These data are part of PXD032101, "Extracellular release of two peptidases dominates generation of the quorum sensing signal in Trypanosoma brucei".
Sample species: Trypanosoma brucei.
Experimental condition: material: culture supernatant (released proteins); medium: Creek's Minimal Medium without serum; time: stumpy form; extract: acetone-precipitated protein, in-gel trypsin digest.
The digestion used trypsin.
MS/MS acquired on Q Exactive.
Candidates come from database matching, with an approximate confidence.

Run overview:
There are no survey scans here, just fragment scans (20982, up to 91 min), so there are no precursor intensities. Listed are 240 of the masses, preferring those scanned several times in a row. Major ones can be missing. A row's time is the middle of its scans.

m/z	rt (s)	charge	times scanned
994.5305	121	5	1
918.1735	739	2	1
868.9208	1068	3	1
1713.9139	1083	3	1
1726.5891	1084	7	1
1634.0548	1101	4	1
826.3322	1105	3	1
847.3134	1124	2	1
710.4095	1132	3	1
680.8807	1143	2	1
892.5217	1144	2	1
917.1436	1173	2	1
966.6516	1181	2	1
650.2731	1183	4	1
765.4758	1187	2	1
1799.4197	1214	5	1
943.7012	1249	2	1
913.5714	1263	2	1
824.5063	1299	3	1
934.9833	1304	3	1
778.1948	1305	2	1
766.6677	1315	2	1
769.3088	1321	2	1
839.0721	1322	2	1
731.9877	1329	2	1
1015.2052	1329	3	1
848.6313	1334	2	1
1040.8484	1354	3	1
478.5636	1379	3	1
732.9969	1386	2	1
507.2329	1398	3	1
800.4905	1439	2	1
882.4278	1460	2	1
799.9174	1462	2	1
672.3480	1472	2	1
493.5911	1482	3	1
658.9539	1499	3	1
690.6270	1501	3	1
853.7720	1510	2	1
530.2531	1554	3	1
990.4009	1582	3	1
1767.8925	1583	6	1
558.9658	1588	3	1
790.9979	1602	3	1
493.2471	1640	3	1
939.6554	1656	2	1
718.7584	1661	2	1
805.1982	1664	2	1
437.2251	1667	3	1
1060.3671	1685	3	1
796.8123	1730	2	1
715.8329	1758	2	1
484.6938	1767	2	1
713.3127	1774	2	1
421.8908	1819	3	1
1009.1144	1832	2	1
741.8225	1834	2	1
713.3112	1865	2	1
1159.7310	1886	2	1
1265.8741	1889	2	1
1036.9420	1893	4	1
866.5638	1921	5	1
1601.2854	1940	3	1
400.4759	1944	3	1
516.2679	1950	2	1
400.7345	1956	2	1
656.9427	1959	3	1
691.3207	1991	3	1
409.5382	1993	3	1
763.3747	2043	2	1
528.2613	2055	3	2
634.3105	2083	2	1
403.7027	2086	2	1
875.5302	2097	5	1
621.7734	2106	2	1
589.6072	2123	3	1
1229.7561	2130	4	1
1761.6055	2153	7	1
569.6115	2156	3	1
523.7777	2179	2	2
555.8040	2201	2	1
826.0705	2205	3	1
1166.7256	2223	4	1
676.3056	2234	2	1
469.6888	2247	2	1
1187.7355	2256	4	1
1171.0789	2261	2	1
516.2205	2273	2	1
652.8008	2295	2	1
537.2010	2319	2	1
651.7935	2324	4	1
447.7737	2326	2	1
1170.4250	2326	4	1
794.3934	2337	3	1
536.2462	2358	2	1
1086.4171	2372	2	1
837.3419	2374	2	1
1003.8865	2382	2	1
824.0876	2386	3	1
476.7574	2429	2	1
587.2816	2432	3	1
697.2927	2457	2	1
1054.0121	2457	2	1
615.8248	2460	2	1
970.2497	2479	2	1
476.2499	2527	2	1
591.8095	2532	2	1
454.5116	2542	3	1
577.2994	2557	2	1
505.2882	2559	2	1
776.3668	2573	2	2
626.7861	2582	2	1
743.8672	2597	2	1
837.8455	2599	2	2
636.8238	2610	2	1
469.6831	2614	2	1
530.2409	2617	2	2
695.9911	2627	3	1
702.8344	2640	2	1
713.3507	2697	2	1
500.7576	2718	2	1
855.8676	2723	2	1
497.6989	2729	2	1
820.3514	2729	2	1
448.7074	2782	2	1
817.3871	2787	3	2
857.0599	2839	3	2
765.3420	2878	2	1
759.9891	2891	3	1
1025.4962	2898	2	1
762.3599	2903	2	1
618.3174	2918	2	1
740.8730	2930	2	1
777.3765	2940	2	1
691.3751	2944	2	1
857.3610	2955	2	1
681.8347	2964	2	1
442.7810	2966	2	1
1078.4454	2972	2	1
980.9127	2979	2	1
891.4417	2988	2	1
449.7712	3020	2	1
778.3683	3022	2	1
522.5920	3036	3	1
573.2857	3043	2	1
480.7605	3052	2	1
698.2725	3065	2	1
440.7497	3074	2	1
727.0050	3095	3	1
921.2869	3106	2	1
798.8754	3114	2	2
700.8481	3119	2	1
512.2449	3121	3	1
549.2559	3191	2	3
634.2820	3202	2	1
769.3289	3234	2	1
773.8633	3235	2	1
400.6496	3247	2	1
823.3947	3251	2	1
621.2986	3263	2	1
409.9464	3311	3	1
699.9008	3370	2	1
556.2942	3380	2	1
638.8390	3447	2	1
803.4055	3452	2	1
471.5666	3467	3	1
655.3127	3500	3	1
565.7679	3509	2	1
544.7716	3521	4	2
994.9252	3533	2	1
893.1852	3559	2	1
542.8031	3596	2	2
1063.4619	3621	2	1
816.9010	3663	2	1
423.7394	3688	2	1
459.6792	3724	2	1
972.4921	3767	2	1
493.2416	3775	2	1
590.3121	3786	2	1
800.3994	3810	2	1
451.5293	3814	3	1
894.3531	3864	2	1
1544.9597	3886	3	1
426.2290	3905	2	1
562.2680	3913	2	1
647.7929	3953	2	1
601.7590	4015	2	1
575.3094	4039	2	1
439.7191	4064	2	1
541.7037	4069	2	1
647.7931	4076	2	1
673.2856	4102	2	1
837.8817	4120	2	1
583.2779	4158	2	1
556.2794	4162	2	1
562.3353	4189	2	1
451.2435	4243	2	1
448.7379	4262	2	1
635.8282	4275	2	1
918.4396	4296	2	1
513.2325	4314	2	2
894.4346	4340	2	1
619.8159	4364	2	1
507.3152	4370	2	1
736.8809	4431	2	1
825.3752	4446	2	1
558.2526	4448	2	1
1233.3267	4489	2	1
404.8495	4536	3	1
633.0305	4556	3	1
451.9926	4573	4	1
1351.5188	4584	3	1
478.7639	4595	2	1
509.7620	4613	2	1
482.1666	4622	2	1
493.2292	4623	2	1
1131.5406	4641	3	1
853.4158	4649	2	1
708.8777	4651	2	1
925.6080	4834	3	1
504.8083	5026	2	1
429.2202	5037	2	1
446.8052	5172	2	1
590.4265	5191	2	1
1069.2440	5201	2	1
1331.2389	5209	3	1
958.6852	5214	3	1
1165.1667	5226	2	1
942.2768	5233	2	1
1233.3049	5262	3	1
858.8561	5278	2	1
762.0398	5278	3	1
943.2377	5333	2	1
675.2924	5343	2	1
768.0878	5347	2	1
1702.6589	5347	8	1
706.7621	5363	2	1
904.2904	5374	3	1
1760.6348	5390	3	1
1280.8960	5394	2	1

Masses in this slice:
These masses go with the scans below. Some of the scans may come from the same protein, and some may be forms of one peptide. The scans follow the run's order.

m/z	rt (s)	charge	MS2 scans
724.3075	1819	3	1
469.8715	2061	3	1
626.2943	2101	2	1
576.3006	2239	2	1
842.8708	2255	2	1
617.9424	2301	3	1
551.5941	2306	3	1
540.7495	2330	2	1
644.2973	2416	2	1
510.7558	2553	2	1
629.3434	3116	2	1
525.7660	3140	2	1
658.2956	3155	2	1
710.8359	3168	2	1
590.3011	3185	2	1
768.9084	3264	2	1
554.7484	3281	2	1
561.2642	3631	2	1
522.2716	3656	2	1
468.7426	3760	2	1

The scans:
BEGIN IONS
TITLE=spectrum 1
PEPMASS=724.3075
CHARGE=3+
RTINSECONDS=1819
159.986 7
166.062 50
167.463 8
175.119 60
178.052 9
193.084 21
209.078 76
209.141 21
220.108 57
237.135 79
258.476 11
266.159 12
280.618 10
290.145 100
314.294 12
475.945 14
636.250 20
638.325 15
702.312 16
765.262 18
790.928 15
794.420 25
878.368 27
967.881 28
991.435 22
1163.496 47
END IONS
Match: no reliable match

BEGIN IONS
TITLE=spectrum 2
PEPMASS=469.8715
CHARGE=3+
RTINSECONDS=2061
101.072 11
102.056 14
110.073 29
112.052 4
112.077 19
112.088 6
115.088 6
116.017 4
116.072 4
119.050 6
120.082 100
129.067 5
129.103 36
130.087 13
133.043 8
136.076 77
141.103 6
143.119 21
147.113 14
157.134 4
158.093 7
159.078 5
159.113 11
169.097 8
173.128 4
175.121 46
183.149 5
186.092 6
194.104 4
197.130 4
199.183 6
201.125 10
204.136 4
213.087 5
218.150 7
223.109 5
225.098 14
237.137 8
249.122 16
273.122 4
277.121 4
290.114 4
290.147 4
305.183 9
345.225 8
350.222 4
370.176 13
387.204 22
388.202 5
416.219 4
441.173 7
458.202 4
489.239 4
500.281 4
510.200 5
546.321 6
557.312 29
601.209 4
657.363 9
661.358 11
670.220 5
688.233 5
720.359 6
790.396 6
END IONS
Match: HSSEC[+57.0215]SYGLPDR
Est. probability: 0.99
Also possible: n/a
From: Small ribosomal subunit protein RACK1 (P69103)
Fragment assignments: {"136.076": "imm Y", "175.121": "y1+", "557.312": "y5+", "110.073": "imm H", "387.204": "y3+", "225.098": "b2+", "102.056": "imm E", "370.176": "y3-NH3+", "133.043": "imm C(cam)", "441.173": "b4+", "158.093": "y1-NH3+", "720.359": "y6+", "112.088": "imm R-NH3", "688.233": "b6+", "670.220": "b6-H2O+", "290.147": "y2+", "194.104": "y3++", "601.209": "b5+", "500.281": "y4+", "273.122": "y2-NH3+"}

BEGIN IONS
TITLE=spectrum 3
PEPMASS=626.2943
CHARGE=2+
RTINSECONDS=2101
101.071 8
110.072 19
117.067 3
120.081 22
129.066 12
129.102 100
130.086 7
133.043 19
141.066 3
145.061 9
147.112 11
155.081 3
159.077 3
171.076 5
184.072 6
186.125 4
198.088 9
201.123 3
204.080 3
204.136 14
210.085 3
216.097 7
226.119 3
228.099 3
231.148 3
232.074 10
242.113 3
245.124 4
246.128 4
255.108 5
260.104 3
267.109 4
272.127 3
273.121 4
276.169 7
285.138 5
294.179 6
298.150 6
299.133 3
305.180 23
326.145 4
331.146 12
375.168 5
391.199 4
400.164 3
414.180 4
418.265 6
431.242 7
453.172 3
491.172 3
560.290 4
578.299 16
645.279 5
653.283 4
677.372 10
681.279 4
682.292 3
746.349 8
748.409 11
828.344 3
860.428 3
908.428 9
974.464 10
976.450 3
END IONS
Match: AGSGAC[+57.0215]AVC[+57.0215]ITGK
Est. probability: 0.99
Also possible: n/a
From: Adenosine kinase (Tb06.4M18.780, Q584S0)
Fragment assignments: {"129.102": "y1-H2O+", "305.180": "y3+", "133.043": "imm C(cam)", "578.299": "y5+", "204.136": "y2+", "331.146": "internal C[+57.0215]AV", "129.066": "b2+", "748.409": "y7+", "147.112": "y1+", "677.372": "y6+", "908.428": "y8+", "198.088": "b3-H2O+", "101.071": "a2+", "216.097": "b3+", "130.086": "y1-NH3+", "418.265": "y4+", "255.108": "b4-H2O+", "375.168": "internal C[+57.0215]IT", "273.121": "b4+", "326.145": "b5-H2O+", "560.290": "y5-H2O+", "186.125": "y2-H2O+", "245.124": "a4+", "491.172": "internal C[+57.0215]AVC[+57.0215]"}

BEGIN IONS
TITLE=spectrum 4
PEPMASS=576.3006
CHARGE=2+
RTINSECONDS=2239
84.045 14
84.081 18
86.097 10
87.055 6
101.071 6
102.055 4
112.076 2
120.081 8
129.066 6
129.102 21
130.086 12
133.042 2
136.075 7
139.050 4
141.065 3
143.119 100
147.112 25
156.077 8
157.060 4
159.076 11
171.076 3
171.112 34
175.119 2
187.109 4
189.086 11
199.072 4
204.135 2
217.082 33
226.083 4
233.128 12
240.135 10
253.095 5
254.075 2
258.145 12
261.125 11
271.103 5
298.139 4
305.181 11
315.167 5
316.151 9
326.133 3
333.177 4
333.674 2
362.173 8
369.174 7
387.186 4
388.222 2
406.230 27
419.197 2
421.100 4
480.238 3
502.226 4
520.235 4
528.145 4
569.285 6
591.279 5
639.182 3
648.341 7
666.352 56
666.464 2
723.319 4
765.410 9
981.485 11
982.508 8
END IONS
Match: AVSEVPYTGTK
Est. probability: 0.99
Also possible: n/a
From: Adenosine kinase (Tb06.4M18.780, Q584S0)
Fragment assignments: {"143.119": "a2+", "666.352": "y6+", "171.112": "b2+", "217.082": "internal SE", "406.230": "y4+", "147.112": "y1+", "129.102": "y1-H2O+", "84.081": "imm K-NH3", "84.045": "imm E-H2O", "130.086": "y1-NH3+", "258.145": "b3+", "981.485": "y9+", "305.181": "y3+", "189.086": "internal SE-CO", "159.076": "internal TG", "240.135": "b3-H2O+", "316.151": "internal VSE", "765.410": "y7+", "362.173": "internal PYT", "648.341": "y6-H2O+", "369.174": "b4-H2O+", "136.075": "imm Y", "569.285": "y5+", "298.139": "internal VSE-H2O", "387.186": "b4+", "102.055": "imm E", "520.235": "internal PYTGT", "199.072": "internal SE-H2O", "187.109": "internal VS", "141.065": "internal TG-H2O", "333.674": "y6++", "388.222": "y4-H2O+"}

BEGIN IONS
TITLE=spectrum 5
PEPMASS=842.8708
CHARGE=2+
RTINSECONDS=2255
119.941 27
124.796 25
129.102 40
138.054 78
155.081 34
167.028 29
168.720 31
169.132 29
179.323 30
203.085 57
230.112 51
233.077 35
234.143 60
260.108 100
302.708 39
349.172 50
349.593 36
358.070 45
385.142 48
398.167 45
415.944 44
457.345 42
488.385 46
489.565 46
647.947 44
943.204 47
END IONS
Match: MAGATADSSDASSAIDSK
Est. probability: 0.60
Also possible: n/a
From: Ubiquitin-like 1-activating enzyme E1A (Tb09.211.3610, Q38DE8), if the peptide is right
Fragment assignments: {"260.108": "b3+", "234.143": "y2+", "203.085": "b2+", "230.112": "internal GAT", "349.172": "y3+", "129.102": "y1-H2O+"}

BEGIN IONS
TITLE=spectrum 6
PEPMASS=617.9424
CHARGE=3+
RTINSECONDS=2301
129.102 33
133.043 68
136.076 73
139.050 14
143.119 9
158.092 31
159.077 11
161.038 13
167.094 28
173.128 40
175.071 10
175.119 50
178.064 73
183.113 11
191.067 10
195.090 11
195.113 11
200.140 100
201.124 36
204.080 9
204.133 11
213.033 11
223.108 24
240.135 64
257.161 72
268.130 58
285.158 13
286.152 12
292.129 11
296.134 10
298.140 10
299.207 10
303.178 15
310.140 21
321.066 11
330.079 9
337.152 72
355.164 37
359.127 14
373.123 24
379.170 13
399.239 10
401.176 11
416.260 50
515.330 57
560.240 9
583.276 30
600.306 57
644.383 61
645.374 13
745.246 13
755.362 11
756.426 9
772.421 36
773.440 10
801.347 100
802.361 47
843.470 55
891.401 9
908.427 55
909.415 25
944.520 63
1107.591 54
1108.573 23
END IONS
Match: C[+57.0215]C[+57.0215]ETGHYTAQEVIQR
Est. probability: 0.99
Also possible: n/a
From: Adenosine kinase (Tb06.4M18.780, Q584S0)
Fragment assignments: {"136.076": "imm Y", "133.043": "a1+", "944.520": "y8+", "644.383": "y5+", "515.330": "y4+", "843.470": "y7+", "1107.591": "y9+", "175.119": "y1+", "416.260": "y3+", "772.421": "y6+", "158.092": "y1-NH3+", "373.123": "b6++", "303.178": "y2+", "745.246": "b6+", "286.152": "y2-NH3+", "321.066": "b2+", "399.239": "y3-NH3+", "296.134": "internal TGH"}

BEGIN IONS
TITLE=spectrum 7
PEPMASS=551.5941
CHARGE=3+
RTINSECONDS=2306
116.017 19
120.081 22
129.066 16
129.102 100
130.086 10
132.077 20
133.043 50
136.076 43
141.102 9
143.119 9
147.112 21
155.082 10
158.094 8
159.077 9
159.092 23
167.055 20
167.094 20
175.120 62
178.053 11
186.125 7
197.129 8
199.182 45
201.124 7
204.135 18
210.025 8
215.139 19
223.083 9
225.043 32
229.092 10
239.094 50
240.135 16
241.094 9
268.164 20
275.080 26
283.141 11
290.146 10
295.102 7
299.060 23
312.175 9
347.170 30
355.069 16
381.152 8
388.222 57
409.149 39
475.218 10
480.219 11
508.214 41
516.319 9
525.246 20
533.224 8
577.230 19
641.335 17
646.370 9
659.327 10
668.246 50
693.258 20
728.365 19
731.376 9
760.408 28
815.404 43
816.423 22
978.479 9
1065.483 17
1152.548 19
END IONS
Match: LINC[+57.0215]SSYSSSEIHR
Est. probability: 0.99
Also possible: n/a
From: Coronin (Tb08.28F14.610, Q57W63)
Fragment assignments: {"175.120": "y1+", "133.043": "imm C(cam)", "199.182": "a2+", "136.076": "imm Y", "815.404": "y7+", "1152.548": "y10+", "728.365": "y6+", "1065.483": "y9+", "641.335": "y5+", "978.479": "y8+", "312.175": "y2+", "158.094": "y1-NH3+"}

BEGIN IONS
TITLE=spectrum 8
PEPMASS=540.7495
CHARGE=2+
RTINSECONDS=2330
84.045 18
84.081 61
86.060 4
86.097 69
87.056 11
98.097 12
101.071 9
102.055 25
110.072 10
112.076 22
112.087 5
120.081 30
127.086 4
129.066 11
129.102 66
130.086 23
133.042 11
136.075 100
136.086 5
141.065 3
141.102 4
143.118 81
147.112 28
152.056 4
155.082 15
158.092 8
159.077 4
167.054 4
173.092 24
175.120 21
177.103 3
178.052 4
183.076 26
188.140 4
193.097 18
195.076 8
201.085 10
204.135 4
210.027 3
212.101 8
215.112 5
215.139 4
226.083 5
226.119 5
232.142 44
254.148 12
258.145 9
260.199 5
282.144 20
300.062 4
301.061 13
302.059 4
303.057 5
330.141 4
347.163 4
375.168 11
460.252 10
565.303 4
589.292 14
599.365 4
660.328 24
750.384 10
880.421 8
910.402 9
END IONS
Match: EAGYAEIDGR
Est. probability: 0.99
Also possible: n/a
From: RNA-binding protein, putative (Tb09.211.0560, Q38EA2)
Fragment assignments: {"136.075": "imm Y", "86.097": "imm L/I", "232.142": "y2+", "183.076": "b2-H2O+", "102.055": "a1+", "660.328": "y6+", "173.092": "a2+", "175.120": "y1+", "84.045": "imm E-H2O", "589.292": "y5+", "201.085": "b2+", "460.252": "y4+", "158.092": "y1-NH3+", "880.421": "y8+", "112.087": "imm R-NH3", "215.112": "y2-NH3+", "330.141": "y3-NH3+", "347.163": "y3+"}

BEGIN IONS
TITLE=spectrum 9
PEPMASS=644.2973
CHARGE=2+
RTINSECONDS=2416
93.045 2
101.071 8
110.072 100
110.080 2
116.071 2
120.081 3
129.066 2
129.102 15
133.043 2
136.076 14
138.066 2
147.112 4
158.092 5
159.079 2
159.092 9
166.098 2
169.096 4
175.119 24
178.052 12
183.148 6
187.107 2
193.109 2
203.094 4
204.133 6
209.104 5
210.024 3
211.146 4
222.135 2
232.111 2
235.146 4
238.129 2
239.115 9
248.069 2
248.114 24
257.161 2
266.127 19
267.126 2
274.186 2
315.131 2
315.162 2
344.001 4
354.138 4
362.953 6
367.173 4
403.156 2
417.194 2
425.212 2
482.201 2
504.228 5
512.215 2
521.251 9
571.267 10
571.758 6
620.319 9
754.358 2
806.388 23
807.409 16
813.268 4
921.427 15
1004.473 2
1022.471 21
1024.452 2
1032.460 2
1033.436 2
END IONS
Match: GAHTDWVSC[+57.0215]VR
Est. probability: 0.99
Also possible: n/a
From: Small ribosomal subunit protein RACK1 (P69103)
Fragment assignments: {"110.072": "imm H", "175.119": "y1+", "248.114": "b3-H2O+", "1022.471": "y8+", "266.127": "b3+", "921.427": "y7+", "571.267": "y9-H2O++", "620.319": "y5+", "239.115": "internal HT", "159.092": "imm W", "521.251": "y4+", "101.071": "a2+", "571.758": "y9-NH3++", "209.104": "internal AH", "158.092": "y1-NH3+", "504.228": "y4-NH3+", "169.096": "internal VS-H2O", "367.173": "b4+", "129.066": "b2+", "257.161": "y2-NH3+", "417.194": "y3-NH3+", "1004.473": "y8-H2O+", "133.043": "imm C(cam)", "187.107": "internal VS", "274.186": "y2+", "482.201": "b5+", "238.129": "a3+", "248.069": "internal SC[+57.0215]"}

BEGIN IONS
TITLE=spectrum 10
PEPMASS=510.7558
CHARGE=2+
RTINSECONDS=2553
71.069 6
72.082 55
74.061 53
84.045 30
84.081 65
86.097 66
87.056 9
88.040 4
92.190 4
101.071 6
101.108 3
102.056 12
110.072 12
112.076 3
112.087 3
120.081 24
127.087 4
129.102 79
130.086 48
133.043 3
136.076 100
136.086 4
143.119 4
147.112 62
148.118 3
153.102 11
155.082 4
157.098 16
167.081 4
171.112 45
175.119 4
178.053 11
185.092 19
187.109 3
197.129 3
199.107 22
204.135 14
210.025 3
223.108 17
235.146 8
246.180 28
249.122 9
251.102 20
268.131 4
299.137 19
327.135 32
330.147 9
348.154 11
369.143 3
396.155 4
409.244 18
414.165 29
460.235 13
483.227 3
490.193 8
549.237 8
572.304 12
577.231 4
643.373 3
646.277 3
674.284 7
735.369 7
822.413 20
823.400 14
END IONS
Match: TPSYYYVK
Est. probability: 0.99
Also possible: n/a
From: Trypanothione reductase (Tb10.406.0520, Q389T8)
Fragment assignments: {"136.076": "imm Y", "129.102": "y1-H2O+", "84.081": "imm K-NH3", "147.112": "y1+", "72.082": "imm V", "74.061": "a1+", "130.086": "y1-NH3+", "171.112": "a2+", "327.135": "internal YY", "414.165": "internal SYY", "246.180": "y2+", "199.107": "b2+", "822.413": "y6+", "251.102": "internal SY", "299.137": "internal YY-CO", "185.092": "internal PS", "409.244": "y3+", "223.108": "internal SY-CO", "157.098": "internal PS-CO", "460.235": "y7++", "572.304": "y4+", "348.154": "internal PSY", "490.193": "internal YYY", "735.369": "y5+", "674.284": "internal PSYYY", "268.131": "b3-H2O+", "577.231": "internal SYYY", "396.155": "internal SYY-H2O", "167.081": "internal PS-H2O", "148.118": "y1+ M+1", "101.108": "imm K"}

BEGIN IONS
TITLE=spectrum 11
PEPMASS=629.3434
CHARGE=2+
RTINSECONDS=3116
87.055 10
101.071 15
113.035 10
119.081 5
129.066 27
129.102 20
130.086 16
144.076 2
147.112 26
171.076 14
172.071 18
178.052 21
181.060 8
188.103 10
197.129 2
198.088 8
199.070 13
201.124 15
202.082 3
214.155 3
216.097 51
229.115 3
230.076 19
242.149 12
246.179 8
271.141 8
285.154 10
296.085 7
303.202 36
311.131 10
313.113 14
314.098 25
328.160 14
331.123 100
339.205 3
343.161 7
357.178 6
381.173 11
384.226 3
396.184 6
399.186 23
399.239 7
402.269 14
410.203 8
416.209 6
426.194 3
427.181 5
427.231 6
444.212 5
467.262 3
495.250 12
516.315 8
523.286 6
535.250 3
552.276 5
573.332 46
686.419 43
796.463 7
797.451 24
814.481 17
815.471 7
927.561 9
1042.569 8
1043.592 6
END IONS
Match: TNDLQLGNVGVK
Est. probability: 0.99
Also possible: n/a
From: Trypanothione reductase (Tb10.406.0520, Q389T8)
Fragment assignments: {"331.123": "b3+", "216.097": "b2+", "573.332": "y6+", "686.419": "y7+", "303.202": "y3+", "147.112": "y1+", "314.098": "b3-NH3+", "797.451": "y8-NH3+", "129.102": "y1-H2O+", "230.076": "internal ND", "172.071": "internal GN", "814.481": "y8+", "130.086": "y1-NH3+", "101.071": "imm Q", "402.269": "y4+", "328.160": "internal GNVG", "313.113": "b3-H2O+", "199.070": "b2-NH3+", "242.149": "internal LQ", "87.055": "imm N", "188.103": "a2+", "285.154": "internal LGN", "927.561": "y9+", "198.088": "b2-H2O+", "516.315": "y5+", "246.179": "y2+", "1042.569": "y10+", "271.141": "internal GNV", "343.161": "internal NDL", "357.178": "internal DLQ", "444.212": "b4+", "427.181": "b4-NH3+", "214.155": "internal LQ-CO", "202.082": "internal ND-CO", "426.194": "b4-H2O+", "384.226": "internal LGNV", "144.076": "internal GN-CO"}

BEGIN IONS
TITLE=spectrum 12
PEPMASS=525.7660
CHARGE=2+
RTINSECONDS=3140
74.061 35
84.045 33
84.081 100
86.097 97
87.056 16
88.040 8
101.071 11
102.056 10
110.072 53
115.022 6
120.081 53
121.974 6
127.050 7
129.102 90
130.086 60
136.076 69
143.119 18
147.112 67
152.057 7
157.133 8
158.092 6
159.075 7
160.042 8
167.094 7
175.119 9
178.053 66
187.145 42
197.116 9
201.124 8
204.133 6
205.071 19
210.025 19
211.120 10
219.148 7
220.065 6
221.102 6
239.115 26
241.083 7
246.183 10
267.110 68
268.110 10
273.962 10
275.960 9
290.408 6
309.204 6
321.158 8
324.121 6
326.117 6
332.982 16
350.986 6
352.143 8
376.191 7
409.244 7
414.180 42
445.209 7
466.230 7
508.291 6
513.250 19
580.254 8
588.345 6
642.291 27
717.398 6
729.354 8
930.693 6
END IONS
Match: [+27.9949]-THFVEYVK
Est. probability: 0.45
Also possible: n/a
From: Proteasome subunit beta type-2 (PSB4, Q9NHC6), if the peptide is right
Fragment assignments: {"84.081": "imm K-NH3", "129.102": "y1-H2O+", "136.076": "imm Y", "267.110": "b2+", "147.112": "y1+", "130.086": "y1-NH3+", "110.072": "imm H", "120.081": "imm F", "414.180": "b3+", "74.061": "imm T", "84.045": "imm E-H2O", "642.291": "b5+", "239.115": "a2+", "513.250": "b4+", "102.056": "a1+", "246.183": "y2+", "409.244": "y3+", "376.191": "internal FVE"}

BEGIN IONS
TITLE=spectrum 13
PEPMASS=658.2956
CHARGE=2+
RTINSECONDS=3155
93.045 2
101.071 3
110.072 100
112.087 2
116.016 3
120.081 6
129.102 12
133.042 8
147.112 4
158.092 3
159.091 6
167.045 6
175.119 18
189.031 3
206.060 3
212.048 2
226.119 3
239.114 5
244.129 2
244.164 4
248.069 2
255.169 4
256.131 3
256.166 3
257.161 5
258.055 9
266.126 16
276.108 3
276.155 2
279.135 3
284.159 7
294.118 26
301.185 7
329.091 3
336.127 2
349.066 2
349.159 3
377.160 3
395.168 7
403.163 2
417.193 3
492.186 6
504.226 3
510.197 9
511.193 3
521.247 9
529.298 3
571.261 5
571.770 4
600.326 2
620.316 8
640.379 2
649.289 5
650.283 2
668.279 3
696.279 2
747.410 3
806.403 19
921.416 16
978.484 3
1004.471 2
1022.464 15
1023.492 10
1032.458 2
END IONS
Against scan 9, this peptide measures about 28.00 Da heavier. Shared peaks include scan 9's y1+, y4+, y5+, y7+ and y8+. Shifted by that mass: scan 9's b3+ to 294.118, b4+ to 395.168, b5+ to 510.197.
Match: [+27.9949]-GAHTDWVSC[+57.0215]VR
Est. probability: 0.85
Also possible: n/a
From: Small ribosomal subunit protein RACK1 (P69103)
Fragment assignments: {"110.072": "imm H", "294.118": "b3+", "806.403": "y6+", "175.119": "y1+", "266.126": "a3+", "921.416": "y7+", "1022.464": "y8+", "521.247": "y4+", "510.197": "b5+", "133.042": "imm C(cam)", "620.316": "y5+", "395.168": "b4+", "492.186": "b5-H2O+", "159.091": "imm W", "571.261": "y9-H2O++", "239.114": "internal HT", "257.161": "y2-NH3+", "649.289": "precursor-H2O++", "504.226": "y4-NH3+", "417.193": "y3-NH3+", "276.108": "b3-H2O+", "158.092": "y1-NH3+", "668.279": "a6+", "377.160": "b4-H2O+", "248.069": "internal SC[+57.0215]", "112.087": "imm R-NH3", "696.279": "b6+", "1004.471": "y8-H2O+", "403.163": "internal TDW"}

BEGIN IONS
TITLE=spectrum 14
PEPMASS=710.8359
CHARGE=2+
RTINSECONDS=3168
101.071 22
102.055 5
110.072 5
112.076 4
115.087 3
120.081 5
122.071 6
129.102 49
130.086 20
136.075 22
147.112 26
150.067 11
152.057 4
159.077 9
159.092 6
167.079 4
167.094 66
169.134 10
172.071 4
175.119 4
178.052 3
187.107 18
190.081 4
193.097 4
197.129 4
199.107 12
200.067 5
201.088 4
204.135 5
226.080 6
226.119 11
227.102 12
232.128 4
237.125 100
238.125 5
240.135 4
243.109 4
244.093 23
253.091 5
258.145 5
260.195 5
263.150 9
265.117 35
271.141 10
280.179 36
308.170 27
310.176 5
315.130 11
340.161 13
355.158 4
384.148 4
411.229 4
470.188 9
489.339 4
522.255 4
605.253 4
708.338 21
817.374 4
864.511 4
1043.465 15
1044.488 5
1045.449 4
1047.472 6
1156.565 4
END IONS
Match: TYLPEQDYTYK
Est. probability: 0.99
Also possible: n/a
From: Ubiquitin-like 1-activating enzyme E1A (Tb09.211.3610, Q38DE8)
Fragment assignments: {"237.125": "a2+", "129.102": "y1-H2O+", "265.117": "b2+", "147.112": "y1+", "101.071": "imm Q", "136.075": "imm Y", "130.086": "y1-NH3+", "1043.465": "y8+", "470.188": "internal PEQD", "102.055": "imm E", "310.176": "y2+", "1156.565": "y9+", "411.229": "y3+", "355.158": "internal PEQ", "817.374": "y6+"}

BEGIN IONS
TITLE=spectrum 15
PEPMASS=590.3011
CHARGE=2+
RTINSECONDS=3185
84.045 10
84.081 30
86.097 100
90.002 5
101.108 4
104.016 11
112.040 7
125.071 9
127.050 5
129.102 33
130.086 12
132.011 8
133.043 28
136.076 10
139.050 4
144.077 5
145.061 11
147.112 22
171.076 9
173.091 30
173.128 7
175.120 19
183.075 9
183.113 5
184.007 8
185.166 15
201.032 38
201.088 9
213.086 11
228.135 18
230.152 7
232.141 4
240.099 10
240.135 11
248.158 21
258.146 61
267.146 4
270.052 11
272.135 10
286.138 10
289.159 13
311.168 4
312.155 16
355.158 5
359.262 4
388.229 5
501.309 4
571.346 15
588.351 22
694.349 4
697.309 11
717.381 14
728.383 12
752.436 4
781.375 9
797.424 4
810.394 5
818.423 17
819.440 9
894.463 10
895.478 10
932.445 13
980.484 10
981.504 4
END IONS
Match: unknown

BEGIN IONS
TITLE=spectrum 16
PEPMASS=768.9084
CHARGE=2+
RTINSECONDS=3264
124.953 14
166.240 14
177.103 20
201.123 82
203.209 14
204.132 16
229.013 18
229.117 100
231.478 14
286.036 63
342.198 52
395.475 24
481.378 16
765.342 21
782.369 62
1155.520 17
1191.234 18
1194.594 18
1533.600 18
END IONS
Match: DIIVELAPEHQGSK selected as M+1
Est. probability: 0.60
Also possible: n/a
From: Small ribosomal subunit protein RACK1 (P69103), if the peptide is right
Fragment assignments: {"229.117": "b2+", "201.123": "a2+", "782.369": "y7+", "342.198": "b3+", "765.342": "y7-NH3+", "1194.594": "y11+"}

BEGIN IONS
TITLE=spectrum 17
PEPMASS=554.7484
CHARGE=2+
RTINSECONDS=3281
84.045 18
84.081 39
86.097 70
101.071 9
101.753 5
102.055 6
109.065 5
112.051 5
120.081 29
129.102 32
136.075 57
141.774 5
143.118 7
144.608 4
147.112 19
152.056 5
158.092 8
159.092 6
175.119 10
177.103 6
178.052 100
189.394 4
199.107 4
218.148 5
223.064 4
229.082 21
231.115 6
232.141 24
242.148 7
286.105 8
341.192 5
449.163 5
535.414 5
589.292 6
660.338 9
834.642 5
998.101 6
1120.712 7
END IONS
Relative to scan 8, this peptide measures about 28.00 Da heavier. Shared peaks include scan 8's y1+, y2+, y5+ and y6+. Shifted by that mass: that scan's b2+ to 229.082.
Match: [+27.9949]-EAGYAEIDGR
Est. probability: 0.85
Also possible: n/a
From: RNA-binding protein, putative (Tb09.211.0560, Q38EA2)
Fragment assignments: {"86.097": "imm L/I", "136.075": "imm Y", "232.141": "y2+", "229.082": "b2+", "84.045": "imm E-H2O", "175.119": "y1+", "660.338": "y6+", "158.092": "y1-NH3+", "286.105": "b3+", "102.055": "imm E", "589.292": "y5+", "449.163": "b4+"}

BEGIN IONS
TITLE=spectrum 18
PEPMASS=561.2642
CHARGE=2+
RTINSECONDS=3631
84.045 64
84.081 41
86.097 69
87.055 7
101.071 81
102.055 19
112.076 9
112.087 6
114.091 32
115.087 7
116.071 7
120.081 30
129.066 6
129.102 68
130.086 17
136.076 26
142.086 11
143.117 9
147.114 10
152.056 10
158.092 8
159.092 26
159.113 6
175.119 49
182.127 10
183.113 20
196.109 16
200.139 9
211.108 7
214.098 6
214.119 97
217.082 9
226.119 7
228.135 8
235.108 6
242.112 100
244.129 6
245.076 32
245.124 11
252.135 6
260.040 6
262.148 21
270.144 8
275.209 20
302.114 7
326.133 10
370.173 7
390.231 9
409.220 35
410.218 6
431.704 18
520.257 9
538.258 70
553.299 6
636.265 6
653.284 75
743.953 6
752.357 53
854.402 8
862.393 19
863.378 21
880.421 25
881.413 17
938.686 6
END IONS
Match: [+27.9949]-GGVQVDEFSR
Est. probability: 0.85
Also possible: n/a
From: Trypanothione reductase (Tb10.406.0520, Q389T8)
Fragment assignments: {"242.112": "b3+", "214.119": "a3+", "101.071": "imm Q", "653.284": "y5+", "538.258": "y4+", "84.045": "imm E-H2O", "752.357": "y6+", "175.119": "y1+", "409.220": "y3+", "245.076": "internal DE", "120.081": "imm F", "880.421": "y7+", "262.148": "y2+", "863.378": "y7-NH3+", "102.055": "imm E", "862.393": "y7-H2O+", "431.704": "y7-H2O++", "245.124": "y2-NH3+", "200.139": "internal VQ-CO", "217.082": "internal DE-CO", "520.257": "y4-H2O+", "228.135": "internal VQ", "158.092": "y1-NH3+", "370.173": "b4+", "235.108": "internal FS", "112.087": "imm R-NH3", "636.265": "y5-NH3+"}

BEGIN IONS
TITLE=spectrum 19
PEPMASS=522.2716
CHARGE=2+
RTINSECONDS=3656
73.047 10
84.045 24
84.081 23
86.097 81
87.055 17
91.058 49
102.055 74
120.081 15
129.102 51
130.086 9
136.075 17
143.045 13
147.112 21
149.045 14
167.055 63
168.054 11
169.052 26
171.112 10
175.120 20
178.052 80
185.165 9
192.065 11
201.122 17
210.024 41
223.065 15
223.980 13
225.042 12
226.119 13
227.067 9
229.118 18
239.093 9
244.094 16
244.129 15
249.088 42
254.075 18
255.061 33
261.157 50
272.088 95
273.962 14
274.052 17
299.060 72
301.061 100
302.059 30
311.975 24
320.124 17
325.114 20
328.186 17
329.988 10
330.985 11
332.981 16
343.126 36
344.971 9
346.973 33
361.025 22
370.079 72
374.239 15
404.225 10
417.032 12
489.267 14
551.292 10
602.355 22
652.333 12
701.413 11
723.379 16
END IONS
Match: [+27.9949]-NEAVLDINK
Est. probability: 0.80
Also possible: n/a
From: Trypanothione reductase (Tb10.406.0520, Q389T8), if the peptide is right
Fragment assignments: {"272.088": "b2+", "86.097": "imm L/I", "102.055": "imm E", "129.102": "y1-H2O+", "261.157": "y2+", "343.126": "b3+", "255.061": "b2-NH3+", "84.045": "imm E-H2O", "84.081": "imm K-NH3", "602.355": "y5+", "147.112": "y1+", "325.114": "b3-H2O+", "254.075": "b2-H2O+", "87.055": "imm N", "328.186": "internal VLD", "244.094": "a2+", "244.129": "y2-NH3+", "374.239": "y3+", "489.267": "y4+", "143.045": "b1+", "701.413": "y6+", "130.086": "y1-NH3+"}

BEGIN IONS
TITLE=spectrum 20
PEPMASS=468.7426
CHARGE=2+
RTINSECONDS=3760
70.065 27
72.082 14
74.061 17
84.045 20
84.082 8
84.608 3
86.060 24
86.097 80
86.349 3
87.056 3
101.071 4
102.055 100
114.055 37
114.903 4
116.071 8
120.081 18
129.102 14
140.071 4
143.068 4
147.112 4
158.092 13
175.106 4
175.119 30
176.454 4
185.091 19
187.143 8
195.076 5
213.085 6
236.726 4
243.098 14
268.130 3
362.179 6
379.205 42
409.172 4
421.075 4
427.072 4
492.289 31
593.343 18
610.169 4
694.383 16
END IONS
Match: [+42.0106]-AETTIGFR
Est. probability: 0.99
Also possible: n/a
From: Proteasome subunit beta type-2 (PSB4, Q9NHC6)
Fragment assignments: {"102.055": "imm E", "86.097": "imm L/I", "379.205": "y3+", "114.055": "b1+", "492.289": "y4+", "175.119": "y1+", "86.060": "a1+", "84.045": "imm E-H2O", "120.081": "imm F", "593.343": "y5+", "74.061": "imm T", "694.383": "y6+", "243.098": "b2+", "158.092": "y1-NH3+", "362.179": "y3-NH3+"}

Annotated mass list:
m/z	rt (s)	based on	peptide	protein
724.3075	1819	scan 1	unknown	-
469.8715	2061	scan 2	HSSEC[+57.0215]SYGLPDR	Small ribosomal subunit protein RACK1 (P69103)
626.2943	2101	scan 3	AGSGAC[+57.0215]AVC[+57.0215]ITGK	Tb06.4M18.780
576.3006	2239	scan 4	AVSEVPYTGTK	Tb06.4M18.780
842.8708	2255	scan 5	MAGATADSSDASSAIDSK (uncertain)	Ubiquitin-like 1-activating enzyme E1A (Q38DE8), if the peptide is right
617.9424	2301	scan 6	C[+57.0215]C[+57.0215]ETGHYTAQEVIQR	Tb06.4M18.780
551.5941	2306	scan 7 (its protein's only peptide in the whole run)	LINC[+57.0215]SSYSSSEIHR	Tb08.28F14.610 (rests on one peptide)
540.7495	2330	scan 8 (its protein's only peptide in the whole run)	EAGYAEIDGR	RNA-binding protein, putative (Q38EA2) (rests on one peptide)
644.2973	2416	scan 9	GAHTDWVSC[+57.0215]VR	Small ribosomal subunit protein RACK1 (P69103)
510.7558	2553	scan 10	TPSYYYVK	Trypanothione reductase (Q389T8)
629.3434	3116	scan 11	TNDLQLGNVGVK	Trypanothione reductase (Q389T8)
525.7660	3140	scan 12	[+27.9949]-THFVEYVK (only a guess)	PSB4, if the peptide is right
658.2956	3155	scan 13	[+27.9949]-GAHTDWVSC[+57.0215]VR	Small ribosomal subunit protein RACK1 (P69103)
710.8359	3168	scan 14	TYLPEQDYTYK	Ubiquitin-like 1-activating enzyme E1A (Q38DE8)
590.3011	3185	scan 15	unknown	-
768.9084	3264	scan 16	DIIVELAPEHQGSK selected as M+1 (uncertain)	Small ribosomal subunit protein RACK1 (P69103), if the peptide is right
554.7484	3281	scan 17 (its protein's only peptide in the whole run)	[+27.9949]-EAGYAEIDGR	RNA-binding protein, putative (Q38EA2) (rests on one peptide)
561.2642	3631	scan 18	[+27.9949]-GGVQVDEFSR	Trypanothione reductase (Q389T8)
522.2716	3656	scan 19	[+27.9949]-NEAVLDINK (uncertain)	Trypanothione reductase (Q389T8), if the peptide is right
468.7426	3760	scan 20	[+42.0106]-AETTIGFR	PSB4

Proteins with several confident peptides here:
- Scans 2, 9 and 13: 2 peptides of Small ribosomal subunit protein RACK1 (P69103). These scans cover residues 50-61 and 149-159 of its 318 residues. Scan 16 may belong here too.
- Scans 3, 4 and 6: 3 peptides of Adenosine kinase (Tb06.4M18.780, Q584S0). These scans cover residues 118-130, 247-257 and 318-332 of its 345 residues.
- Scans 10, 11 and 18: 3 peptides of Trypanothione reductase (Tb10.406.0520, Q389T8). These scans cover residues 291-302, 307-316 and 473-480 of its 492 residues. Scan 19 may belong here too.